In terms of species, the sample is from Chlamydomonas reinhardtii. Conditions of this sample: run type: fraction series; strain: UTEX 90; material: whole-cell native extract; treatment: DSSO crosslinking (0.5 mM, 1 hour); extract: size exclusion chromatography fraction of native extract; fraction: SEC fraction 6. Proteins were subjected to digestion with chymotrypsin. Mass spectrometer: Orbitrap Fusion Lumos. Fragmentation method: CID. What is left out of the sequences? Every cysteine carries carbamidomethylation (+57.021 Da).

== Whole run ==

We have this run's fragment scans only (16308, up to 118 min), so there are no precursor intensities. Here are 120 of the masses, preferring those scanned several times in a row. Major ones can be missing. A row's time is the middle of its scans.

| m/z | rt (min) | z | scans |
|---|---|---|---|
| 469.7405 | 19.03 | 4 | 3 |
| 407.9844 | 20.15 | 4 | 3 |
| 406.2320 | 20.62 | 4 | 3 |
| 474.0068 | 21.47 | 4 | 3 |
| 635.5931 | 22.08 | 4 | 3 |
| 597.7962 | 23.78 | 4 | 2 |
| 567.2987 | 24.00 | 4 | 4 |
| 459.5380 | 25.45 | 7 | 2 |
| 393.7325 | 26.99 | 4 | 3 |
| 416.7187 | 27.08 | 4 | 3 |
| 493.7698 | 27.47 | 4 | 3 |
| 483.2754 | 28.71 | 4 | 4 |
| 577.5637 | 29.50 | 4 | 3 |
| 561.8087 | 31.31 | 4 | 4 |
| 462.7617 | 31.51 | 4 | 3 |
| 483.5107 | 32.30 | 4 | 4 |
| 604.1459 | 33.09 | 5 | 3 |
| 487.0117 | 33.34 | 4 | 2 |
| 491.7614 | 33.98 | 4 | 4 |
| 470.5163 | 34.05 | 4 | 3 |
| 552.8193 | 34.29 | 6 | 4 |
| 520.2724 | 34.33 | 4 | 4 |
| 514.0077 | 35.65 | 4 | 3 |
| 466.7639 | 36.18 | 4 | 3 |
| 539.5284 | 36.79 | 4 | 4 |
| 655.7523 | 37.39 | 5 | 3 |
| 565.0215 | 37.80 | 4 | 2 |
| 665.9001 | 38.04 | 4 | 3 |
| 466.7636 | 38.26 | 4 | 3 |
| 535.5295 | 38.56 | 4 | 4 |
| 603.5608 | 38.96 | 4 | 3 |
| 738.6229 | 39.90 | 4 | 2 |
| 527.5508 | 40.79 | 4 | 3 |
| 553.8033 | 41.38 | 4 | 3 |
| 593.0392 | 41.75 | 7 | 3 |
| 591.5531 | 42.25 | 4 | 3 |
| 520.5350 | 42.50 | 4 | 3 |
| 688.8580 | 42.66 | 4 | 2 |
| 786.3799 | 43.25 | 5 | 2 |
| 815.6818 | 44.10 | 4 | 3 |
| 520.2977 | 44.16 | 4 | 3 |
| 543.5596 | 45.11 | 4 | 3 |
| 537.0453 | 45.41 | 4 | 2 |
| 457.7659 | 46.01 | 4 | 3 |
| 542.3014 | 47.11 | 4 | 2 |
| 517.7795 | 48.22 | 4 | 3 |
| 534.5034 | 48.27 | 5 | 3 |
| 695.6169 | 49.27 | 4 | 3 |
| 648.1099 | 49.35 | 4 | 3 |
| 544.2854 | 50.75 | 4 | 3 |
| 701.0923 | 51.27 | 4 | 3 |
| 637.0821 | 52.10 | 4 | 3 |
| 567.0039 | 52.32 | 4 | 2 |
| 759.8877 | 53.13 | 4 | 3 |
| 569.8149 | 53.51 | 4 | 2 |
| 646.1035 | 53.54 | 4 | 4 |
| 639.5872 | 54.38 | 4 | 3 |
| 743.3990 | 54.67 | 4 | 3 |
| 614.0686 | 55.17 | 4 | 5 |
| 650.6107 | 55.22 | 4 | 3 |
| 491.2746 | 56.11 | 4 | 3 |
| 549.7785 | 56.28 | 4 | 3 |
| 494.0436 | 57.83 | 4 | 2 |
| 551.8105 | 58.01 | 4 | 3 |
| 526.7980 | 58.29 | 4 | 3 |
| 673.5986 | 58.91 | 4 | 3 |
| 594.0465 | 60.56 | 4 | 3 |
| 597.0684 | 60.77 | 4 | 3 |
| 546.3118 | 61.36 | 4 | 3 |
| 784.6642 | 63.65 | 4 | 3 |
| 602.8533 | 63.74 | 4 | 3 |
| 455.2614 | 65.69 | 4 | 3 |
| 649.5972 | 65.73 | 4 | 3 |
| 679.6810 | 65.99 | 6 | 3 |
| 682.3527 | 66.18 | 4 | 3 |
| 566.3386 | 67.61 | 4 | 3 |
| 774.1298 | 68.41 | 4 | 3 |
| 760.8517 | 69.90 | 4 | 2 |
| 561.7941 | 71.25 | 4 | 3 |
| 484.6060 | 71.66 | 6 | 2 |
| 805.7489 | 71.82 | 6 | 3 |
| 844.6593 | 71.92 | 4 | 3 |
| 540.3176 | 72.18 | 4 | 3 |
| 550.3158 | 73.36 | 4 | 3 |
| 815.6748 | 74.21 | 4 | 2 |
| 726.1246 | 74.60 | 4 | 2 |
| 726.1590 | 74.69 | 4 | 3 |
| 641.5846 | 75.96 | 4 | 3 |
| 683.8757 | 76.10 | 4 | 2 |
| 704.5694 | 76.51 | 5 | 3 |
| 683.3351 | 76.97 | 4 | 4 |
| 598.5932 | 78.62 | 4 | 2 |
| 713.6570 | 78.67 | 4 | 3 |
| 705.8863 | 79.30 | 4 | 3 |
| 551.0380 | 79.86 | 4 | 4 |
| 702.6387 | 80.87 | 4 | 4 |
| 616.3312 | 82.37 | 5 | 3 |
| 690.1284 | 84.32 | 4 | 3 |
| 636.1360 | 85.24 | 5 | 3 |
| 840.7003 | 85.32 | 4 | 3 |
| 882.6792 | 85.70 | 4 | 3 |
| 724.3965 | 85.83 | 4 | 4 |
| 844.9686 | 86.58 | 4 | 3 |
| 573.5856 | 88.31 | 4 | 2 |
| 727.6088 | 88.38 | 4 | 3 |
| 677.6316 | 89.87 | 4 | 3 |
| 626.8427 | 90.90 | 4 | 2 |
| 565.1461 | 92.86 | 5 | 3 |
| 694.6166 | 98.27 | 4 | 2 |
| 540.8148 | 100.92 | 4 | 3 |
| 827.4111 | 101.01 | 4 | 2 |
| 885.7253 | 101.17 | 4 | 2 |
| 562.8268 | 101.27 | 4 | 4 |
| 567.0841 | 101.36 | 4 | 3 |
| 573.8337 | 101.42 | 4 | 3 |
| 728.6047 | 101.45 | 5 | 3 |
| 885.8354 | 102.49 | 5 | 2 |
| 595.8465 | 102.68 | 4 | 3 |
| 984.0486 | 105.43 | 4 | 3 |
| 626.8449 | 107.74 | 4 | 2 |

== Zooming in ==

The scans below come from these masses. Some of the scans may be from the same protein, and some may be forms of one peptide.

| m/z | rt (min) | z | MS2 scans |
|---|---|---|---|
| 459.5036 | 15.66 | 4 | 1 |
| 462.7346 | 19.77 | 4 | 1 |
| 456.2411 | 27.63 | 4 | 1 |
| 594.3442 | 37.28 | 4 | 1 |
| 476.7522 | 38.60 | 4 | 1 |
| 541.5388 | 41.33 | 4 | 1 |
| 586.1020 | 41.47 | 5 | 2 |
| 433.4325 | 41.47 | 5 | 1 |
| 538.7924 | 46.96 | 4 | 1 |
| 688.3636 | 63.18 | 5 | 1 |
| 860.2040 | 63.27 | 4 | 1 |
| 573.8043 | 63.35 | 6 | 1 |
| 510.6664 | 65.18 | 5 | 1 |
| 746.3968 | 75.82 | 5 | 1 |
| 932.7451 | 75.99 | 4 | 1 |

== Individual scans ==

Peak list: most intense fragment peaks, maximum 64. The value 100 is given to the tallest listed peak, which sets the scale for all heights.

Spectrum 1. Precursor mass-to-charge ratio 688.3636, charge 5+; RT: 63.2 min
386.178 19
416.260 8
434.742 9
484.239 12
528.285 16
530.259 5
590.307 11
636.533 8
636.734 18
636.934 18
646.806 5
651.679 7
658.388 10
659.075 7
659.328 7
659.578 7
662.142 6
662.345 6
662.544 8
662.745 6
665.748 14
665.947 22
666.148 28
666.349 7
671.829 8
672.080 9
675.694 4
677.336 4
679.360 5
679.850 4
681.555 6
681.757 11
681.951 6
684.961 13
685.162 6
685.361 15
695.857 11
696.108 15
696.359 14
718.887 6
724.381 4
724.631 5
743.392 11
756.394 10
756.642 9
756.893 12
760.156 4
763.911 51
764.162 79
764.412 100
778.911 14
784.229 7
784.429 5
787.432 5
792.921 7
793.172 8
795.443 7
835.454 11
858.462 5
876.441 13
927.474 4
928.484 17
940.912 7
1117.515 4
Peaks accounted for: y3 = 416.26 | y5 = 658.39 | y6 = 787.43 | y7 = 858.46 | y13(2+) = 743.39 | y14(2+) = 778.91 | y15(2+) = 835.45 | y17(2+) = 928.48 | y18(3+) = 662.35 | b3 = 386.18 | b9 = 927.47 | b15(3+) = 528.29 | b17(3+) = 590.31 | b19(3+) = 651.68 | b14-NH3(2+) = 718.89 | b17-NH3(2+) = 876.44 | prec-NH3(5+) = 684.96 | prec-NH3(5+) iso1 = 685.16 | prec-NH3(5+) iso2 = 685.36
Candidates:
#1 NRDVGAARSRISGLEGELAAQRASNAELERQL, 90%

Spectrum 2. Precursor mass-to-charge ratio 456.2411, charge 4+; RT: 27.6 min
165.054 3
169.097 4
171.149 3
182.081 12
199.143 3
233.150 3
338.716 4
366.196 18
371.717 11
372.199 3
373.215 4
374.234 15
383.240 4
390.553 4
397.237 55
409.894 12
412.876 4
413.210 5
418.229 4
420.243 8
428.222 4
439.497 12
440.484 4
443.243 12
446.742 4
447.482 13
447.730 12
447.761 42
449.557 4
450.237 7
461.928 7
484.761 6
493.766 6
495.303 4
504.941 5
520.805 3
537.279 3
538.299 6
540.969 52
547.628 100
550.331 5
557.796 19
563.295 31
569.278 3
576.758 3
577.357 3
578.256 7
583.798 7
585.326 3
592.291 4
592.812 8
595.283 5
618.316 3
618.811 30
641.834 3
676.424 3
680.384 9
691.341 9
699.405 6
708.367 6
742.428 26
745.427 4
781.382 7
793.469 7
Peaks accounted for: y1 = 182.08 | y4 = 595.28 | y5 = 708.37 | b8(2+) = 443.24 | b9(2+) = 493.77 | b10(2+) = 557.80 | b10(3+) = 372.20 | b11(3+) = 409.89 | b12(3+) = 461.93 | b13(3+) = 504.94 | b14(3+) = 547.63 | y4-NH3 = 578.26 | y5-NH3 = 691.34 | b9-H2O(2+) = 484.76
Candidates:
#1 RKEAETAVTQLREQY, 99%

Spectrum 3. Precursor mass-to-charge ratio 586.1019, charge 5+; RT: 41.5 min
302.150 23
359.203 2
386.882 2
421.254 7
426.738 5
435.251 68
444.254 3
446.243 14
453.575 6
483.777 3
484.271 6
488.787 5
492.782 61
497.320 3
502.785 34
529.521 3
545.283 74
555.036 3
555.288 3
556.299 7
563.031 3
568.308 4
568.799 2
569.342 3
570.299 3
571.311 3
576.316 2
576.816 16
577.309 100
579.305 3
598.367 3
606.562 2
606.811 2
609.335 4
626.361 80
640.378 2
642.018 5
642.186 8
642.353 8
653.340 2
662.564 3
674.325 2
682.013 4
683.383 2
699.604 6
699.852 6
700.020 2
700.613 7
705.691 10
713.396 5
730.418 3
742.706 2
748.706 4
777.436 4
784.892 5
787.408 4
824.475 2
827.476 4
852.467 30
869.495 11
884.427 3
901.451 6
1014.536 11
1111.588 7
Peaks accounted for: y10(3+) = 386.88 | y12(3+) = 453.58 | y19(3+) = 682.01 | y20(3+) = 705.69 | y21(3+) = 748.71 | b6 = 570.30 | b7 = 683.38 | b16(2+) = 784.89 | y10-NH3(2+) = 571.31
Candidates:
#1 GAVRGELEASQAGRADAERRARDVSGEL, 60%

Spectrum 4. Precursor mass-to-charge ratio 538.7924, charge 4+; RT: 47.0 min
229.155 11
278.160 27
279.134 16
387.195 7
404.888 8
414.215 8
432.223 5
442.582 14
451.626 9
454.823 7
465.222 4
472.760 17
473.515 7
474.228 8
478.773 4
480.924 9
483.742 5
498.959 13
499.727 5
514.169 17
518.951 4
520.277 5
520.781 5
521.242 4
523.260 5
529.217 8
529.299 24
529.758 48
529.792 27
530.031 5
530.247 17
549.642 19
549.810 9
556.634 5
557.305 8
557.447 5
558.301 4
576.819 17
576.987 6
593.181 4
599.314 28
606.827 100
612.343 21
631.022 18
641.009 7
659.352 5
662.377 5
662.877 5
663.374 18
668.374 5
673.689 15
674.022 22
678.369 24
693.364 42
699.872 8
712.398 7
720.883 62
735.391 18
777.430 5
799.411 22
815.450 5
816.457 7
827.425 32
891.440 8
Peaks accounted for: y9(2+) = 558.30 | y10(2+) = 606.83 | y10(3+) = 404.89 | y11(2+) = 663.37 | y11(3+) = 442.58 | y12(2+) = 720.88 | y12(3+) = 480.92 | y13(2+) = 777.43 | y15(3+) = 556.63 | b7 = 599.31 | b8 = 712.40 | b9 = 827.43 | b9(2+) = 414.22
Candidates:
#1 KGALDGGLDIPHNEKRLVGY, 90%

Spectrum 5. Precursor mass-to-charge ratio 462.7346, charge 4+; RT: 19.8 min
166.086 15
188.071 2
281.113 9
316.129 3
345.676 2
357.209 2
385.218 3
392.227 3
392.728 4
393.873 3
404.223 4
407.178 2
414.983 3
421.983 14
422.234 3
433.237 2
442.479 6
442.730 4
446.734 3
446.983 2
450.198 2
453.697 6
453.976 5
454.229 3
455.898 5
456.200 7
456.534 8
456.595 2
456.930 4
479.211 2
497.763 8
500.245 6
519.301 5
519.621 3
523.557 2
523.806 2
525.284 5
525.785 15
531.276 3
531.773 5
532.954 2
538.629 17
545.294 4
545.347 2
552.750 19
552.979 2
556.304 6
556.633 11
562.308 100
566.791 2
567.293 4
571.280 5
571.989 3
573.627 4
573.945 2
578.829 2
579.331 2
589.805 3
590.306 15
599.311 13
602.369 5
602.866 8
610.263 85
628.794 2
Peaks accounted for: y9(2+) = 497.76 | y10(2+) = 571.28 | y11(2+) = 628.79 | y15(3+) = 573.95 | b6-NH3(2+) = 345.68 | b8-H2O(2+) = 454.23 | prec-CH4SO(4+) = 446.73 | prec-CH4SO(4+) iso1 = 446.98
Candidates:
#1 KKTYADM(ox)AGEEVAKKY, 35%

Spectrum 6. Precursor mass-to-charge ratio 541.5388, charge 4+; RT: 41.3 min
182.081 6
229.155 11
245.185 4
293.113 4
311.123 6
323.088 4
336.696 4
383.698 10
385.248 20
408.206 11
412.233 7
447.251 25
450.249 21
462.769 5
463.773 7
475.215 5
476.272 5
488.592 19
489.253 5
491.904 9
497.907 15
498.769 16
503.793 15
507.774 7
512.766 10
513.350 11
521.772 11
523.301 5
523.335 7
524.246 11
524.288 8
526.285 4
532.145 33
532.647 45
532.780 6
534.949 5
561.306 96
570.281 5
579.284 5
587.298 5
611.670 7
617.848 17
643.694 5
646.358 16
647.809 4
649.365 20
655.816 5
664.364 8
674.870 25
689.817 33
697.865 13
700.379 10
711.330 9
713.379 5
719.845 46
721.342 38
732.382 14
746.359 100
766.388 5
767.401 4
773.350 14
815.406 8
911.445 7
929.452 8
Peaks accounted for: y7(2+) = 447.25 | y8(2+) = 503.79 | y9(2+) = 561.31 | y10(2+) = 617.85 | y10(3+) = 412.23 | y11(2+) = 646.36 | y12(2+) = 674.87 | y12(3+) = 450.25 | y13(2+) = 732.38 | y13(3+) = 488.59 | y14(3+) = 526.29 | y17(3+) = 611.67 | y18(3+) = 649.37 | b6 = 587.30 | b7 = 700.38 | b8 = 815.41 | b8(2+) = 408.21 | b10 = 929.45 | b11(2+) = 521.77 | b12(2+) = 579.28 | b10-H2O = 911.45 | b11-H2O(2+) = 512.77
Candidates:
#1 GCLKGALDGGLDIPHNEKRL, 99%

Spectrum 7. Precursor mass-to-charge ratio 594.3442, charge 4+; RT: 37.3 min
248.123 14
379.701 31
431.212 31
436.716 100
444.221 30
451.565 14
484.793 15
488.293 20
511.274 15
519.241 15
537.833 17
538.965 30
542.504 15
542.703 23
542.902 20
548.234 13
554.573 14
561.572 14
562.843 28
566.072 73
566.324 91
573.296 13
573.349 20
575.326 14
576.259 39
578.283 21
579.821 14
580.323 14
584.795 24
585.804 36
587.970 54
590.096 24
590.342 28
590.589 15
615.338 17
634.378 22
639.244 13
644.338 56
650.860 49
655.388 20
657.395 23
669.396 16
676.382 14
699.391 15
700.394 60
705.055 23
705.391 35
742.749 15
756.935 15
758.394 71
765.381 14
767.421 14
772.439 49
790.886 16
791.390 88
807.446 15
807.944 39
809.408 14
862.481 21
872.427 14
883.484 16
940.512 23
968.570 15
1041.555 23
Peaks accounted for: y11(2+) = 579.82 | y12(2+) = 615.34 | y13(2+) = 650.86 | y14(2+) = 700.39 | y15(2+) = 756.94 | y17(2+) = 862.48 | y17(3+) = 575.33 | b9(2+) = 488.29 | b10(2+) = 537.83 | b11(2+) = 573.35 | b6-NH3 = 634.38 | b17-NH3(2+) = 807.45 | prec-NH3(4+) = 590.10 | y11(2+) iso1 = 580.32 | prec-NH3(4+) iso1 = 590.34 | prec-NH3(4+) iso2 = 590.59
Candidates:
#1 RRIPGAPNLVAASGGGRQRQSLL, 90%

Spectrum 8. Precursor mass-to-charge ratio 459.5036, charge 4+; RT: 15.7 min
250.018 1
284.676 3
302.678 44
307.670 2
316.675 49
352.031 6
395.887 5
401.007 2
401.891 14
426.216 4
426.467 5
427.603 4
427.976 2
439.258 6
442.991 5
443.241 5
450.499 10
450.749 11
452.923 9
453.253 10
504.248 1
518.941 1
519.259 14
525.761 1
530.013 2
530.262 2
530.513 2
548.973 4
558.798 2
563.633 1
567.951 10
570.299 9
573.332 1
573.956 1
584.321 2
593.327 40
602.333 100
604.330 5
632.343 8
Peaks accounted for: y11(2+) = 602.33 | y11(3+) = 401.89 | b5 = 519.26 | b6 = 632.34 | b6(2+) = 316.68 | b16(3+) = 563.63 | y11-H2O(2+) = 593.33 | b6-H2O(2+) = 307.67
Candidates:
#1 KVSM(ox)GLPTTGSVEEKKK, 60%

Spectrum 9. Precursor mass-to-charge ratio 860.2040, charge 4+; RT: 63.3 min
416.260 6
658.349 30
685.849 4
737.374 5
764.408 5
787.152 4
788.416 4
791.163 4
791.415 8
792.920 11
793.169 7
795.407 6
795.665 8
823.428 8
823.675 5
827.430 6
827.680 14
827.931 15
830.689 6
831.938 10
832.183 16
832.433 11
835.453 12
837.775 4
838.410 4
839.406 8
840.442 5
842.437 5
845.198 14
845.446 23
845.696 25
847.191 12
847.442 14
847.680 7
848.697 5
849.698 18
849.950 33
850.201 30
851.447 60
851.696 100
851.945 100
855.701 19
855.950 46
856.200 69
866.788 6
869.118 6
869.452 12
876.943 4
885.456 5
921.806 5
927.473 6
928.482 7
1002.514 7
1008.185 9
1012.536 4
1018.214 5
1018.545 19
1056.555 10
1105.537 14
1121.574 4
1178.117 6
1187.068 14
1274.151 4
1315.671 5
Same neutral mass as scan 1, at another charge and at about the same time. Shared peaks include scan 1's b9, y3, y15(2+) and y17(2+).
Peaks accounted for: y3 = 416.26 | y15(2+) = 835.45 | y17(2+) = 928.48 | y21(2+) = 1121.57 | y22(2+) = 1178.12 | y23(3+) = 837.78 | y24(3+) = 866.79 | y29(3+) = 1018.21 | y30(3+) = 1056.56 | b8 = 840.44 | b9 = 927.47 | b20(2+) = 1012.54 | b29(3+) = 1008.19 | prec-H2O(4+) = 855.70 | prec-NH3(4+) = 855.95 | prec-NH3(4+) iso1 = 856.20 | y29(3+) iso1 = 1018.55
Candidates:
#1 NRDVGAARSRISGLEGELAAQRASNAELERQL, 90%

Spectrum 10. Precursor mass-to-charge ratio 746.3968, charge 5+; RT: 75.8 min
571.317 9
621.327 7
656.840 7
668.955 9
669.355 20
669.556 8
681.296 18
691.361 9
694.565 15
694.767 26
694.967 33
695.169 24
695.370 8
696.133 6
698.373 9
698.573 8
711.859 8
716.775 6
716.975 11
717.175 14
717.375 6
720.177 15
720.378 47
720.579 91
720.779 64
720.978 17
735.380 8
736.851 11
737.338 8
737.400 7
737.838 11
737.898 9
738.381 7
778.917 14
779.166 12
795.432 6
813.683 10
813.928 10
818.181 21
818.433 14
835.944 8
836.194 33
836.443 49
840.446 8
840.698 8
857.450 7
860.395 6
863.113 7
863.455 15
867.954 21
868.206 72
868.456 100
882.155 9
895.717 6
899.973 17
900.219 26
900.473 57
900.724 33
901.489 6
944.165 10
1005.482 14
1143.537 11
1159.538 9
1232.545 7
Peaks accounted for: y25(3+) = 863.11 | b9 = 900.47 | b11(2+) = 571.32 | y7-H2O = 698.37 | y12-NH3(2+) = 621.33 | y16-NH3(2+) = 835.94
Candidates:
#1 SARLSQVSAQLTQAEEAAKAAKTERDSALVSAAQQL, 60%

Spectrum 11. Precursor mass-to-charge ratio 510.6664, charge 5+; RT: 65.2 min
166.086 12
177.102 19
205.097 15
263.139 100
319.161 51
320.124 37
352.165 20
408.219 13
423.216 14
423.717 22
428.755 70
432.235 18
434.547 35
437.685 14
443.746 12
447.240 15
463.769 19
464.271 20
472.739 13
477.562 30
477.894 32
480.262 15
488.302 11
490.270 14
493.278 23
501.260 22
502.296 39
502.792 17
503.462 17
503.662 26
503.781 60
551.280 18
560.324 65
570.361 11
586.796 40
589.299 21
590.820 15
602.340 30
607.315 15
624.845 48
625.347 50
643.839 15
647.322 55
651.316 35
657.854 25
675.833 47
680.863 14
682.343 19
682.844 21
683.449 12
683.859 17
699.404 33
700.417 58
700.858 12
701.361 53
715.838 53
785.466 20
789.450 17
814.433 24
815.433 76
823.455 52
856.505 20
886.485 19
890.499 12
Peaks accounted for: y1 = 166.09 | y8(2+) = 447.24 | y9(2+) = 503.78 | y10(2+) = 560.32 | y11(2+) = 624.85 | b10(2+) = 551.28 | b11(2+) = 586.80 | b12(2+) = 651.32 | b12(3+) = 434.55 | b13(2+) = 715.84 | b13(3+) = 477.56 | b13(3+) iso1 = 477.89 | y11(2+) iso1 = 625.35
Candidates:
#1 VEAM(ox)RREAAAAEELIEAEKAAKF, 90%

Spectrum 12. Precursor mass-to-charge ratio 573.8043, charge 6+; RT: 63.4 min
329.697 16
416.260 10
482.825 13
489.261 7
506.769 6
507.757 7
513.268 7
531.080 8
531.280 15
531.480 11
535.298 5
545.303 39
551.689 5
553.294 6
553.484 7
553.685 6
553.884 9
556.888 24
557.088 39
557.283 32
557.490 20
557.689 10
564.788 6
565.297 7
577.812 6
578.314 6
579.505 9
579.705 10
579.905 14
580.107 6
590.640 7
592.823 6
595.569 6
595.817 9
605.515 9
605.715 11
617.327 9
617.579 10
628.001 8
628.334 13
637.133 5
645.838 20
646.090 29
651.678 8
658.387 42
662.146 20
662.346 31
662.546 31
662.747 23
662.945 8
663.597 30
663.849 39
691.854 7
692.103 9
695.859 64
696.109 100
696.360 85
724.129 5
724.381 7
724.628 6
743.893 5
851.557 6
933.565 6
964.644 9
The same neutral mass as scan 1, in a different charge state and at about the same time. The peaks in common include scan 1's b19(3+), y3 and y5.
Peaks accounted for: y3 = 416.26 | y4 = 545.30 | y5 = 658.39 | y5(2+) = 329.70 | b18(3+) = 628.00 | b19(3+) = 651.68 | y10-NH3(2+) = 557.28 | b18(3+) iso1 = 628.33
Candidates:
#1 NRDVGAARSRISGLEGELAAQRASNAELERQL, 60%

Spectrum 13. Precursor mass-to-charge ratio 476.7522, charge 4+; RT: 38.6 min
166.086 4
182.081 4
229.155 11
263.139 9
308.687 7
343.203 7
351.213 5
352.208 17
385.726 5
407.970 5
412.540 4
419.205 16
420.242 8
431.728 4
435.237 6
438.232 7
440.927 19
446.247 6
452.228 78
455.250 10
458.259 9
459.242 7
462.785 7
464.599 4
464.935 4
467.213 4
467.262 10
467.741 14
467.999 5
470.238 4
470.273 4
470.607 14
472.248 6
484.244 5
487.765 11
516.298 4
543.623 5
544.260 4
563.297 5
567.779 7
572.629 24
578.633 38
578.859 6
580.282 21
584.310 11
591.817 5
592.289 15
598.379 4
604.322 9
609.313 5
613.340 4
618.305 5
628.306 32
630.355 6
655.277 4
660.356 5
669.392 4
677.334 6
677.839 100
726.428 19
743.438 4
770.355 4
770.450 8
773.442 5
Peaks accounted for: y6(2+) = 352.21 | y8(2+) = 438.23 | y9(2+) = 487.77 | y10(2+) = 567.78 | y11(2+) = 618.31 | y11(3+) = 412.54 | y16(3+) = 578.63 | b7 = 669.39 | b8(2+) = 385.73 | b16(3+) = 572.63 | y6-H2O(2+) = 343.20 | b12-H2O(2+) = 592.29 | prec-H2O(4+) = 472.25
Candidates:
#1 GLAKAIDTCVGDEKTRGL, 90%

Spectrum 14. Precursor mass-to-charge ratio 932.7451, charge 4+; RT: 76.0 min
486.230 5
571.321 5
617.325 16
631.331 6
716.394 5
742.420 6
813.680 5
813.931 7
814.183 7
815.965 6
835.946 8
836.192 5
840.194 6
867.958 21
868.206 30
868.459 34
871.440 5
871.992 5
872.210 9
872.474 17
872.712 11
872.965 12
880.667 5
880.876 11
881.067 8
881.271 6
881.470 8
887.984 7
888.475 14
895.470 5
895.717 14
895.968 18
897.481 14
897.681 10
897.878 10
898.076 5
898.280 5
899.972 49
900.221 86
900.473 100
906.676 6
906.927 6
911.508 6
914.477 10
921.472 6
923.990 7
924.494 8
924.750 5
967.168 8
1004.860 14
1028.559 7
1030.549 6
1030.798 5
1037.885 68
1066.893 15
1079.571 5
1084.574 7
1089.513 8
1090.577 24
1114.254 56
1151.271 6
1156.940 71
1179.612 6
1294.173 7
Peaks accounted for: y6 = 617.33 | y7 = 716.39 | y21(2+) = 1079.57 | y23(2+) = 1179.61 | y25(2+) = 1294.17 | b7 = 742.42 | b11(2+) = 571.32 | b18(2+) = 921.47 | b26(3+) = 914.48 | b28(3+) = 967.17 | b29(3+) = 1004.86 | b30(3+) = 1037.89 | b31(3+) = 1066.89 | b32(3+) = 1090.58 | b33(3+) = 1114.25 | b34(3+) = 1156.94 | y16-NH3(2+) = 835.95
Candidates:
#1 SARLSQVSAQLTQAEEAAKAAKTERDSALVSAAQQL, 90%

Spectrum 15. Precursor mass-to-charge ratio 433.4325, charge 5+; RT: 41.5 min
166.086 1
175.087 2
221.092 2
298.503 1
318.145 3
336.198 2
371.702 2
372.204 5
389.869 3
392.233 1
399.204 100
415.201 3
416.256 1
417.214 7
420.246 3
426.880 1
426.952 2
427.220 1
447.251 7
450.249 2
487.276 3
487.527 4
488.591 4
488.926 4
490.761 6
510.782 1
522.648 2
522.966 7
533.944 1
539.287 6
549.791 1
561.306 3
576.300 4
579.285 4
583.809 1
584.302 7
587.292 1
The same neutral mass as scan 6, in a different charge state and at about the same time. The peaks in common include scan 6's b6, b12(2+), y7(2+), y9(2+), y12(3+) and y13(3+).
Peaks accounted for: y7(2+) = 447.25 | y7(3+) = 298.50 | y8(3+) = 336.20 | y9(2+) = 561.31 | y12(3+) = 450.25 | y13(3+) = 488.59 | b6 = 587.29 | b12(2+) = 579.29 | b8-H2O(2+) = 399.20 | y13(3+) iso1 = 488.93
Candidates:
#1 GCLKGALDGGLDIPHNEKRL, 90%

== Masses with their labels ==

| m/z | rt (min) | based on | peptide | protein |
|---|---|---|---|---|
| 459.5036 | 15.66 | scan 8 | KVSM(ox)GLPTTGSVEEKKK (uncertain) | CR057 protein (Q84X74), if the peptide is right |
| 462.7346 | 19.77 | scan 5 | KKTYADM(ox)AGEEVAKKY (only a guess) | CR057 protein (Q84X74), if the peptide is right |
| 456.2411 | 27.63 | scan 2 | RKEAETAVTQLREQY | Uncharacterized protein (A0A2K3DPC8) |
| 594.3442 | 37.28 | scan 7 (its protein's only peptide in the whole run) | RRIPGAPNLVAASGGGRQRQSLL | Uncharacterized protein (A0A2K3CPR2) (rests on one peptide) |
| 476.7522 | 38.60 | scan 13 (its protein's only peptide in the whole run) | GLAKAIDTCVGDEKTRGL | ABC transporter domain-containing protein (A0A2K3D6G1) (rests on one peptide) |
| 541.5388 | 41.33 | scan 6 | GCLKGALDGGLDIPHNEKRL | Large ribosomal subunit protein uL18 C-terminal eukaryotes domain-containing protein (A8HP55) |
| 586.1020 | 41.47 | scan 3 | GAVRGELEASQAGRADAERRARDVSGEL (uncertain) | Uncharacterized protein (A0A2K3DPC8), if the peptide is right |
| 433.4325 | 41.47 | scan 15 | GCLKGALDGGLDIPHNEKRL | Large ribosomal subunit protein uL18 C-terminal eukaryotes domain-containing protein (A8HP55) |
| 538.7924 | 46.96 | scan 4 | KGALDGGLDIPHNEKRLVGY | Large ribosomal subunit protein uL18 C-terminal eukaryotes domain-containing protein (A8HP55) |
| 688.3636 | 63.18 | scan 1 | NRDVGAARSRISGLEGELAAQRASNAELERQL | Uncharacterized protein (A0A2K3DPC8) |
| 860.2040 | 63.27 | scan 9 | NRDVGAARSRISGLEGELAAQRASNAELERQL | Uncharacterized protein (A0A2K3DPC8) |
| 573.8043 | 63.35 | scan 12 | NRDVGAARSRISGLEGELAAQRASNAELERQL (uncertain) | Uncharacterized protein (A0A2K3DPC8), if the peptide is right |
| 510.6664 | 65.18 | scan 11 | VEAM(ox)RREAAAAEELIEAEKAAKF | Uncharacterized protein (A0A2K3DPC8) |
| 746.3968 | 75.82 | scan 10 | SARLSQVSAQLTQAEEAAKAAKTERDSALVSAAQQL (uncertain) | Uncharacterized protein (A0A2K3DPC8), if the peptide is right |
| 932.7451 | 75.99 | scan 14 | SARLSQVSAQLTQAEEAAKAAKTERDSALVSAAQQL | Uncharacterized protein (A0A2K3DPC8) |

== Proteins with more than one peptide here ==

- Scans 1, 2, 9, 11 and 14: 4 peptides of Uncharacterized protein (CHLRE_06g278255v5, A0A2K3DPC8). These scans cover residues 369-391, 745-812 and 865-879 of its 1033 residues. Scans 3, 10 and 12 may belong here too.
- Scans 4, 6 and 15: 2 peptides of Large ribosomal subunit protein uL18 C-terminal eukaryotes domain-containing protein (CHLRE_14g621450v5, A8HP55). These scans cover residues 161-183 of its 293 residues.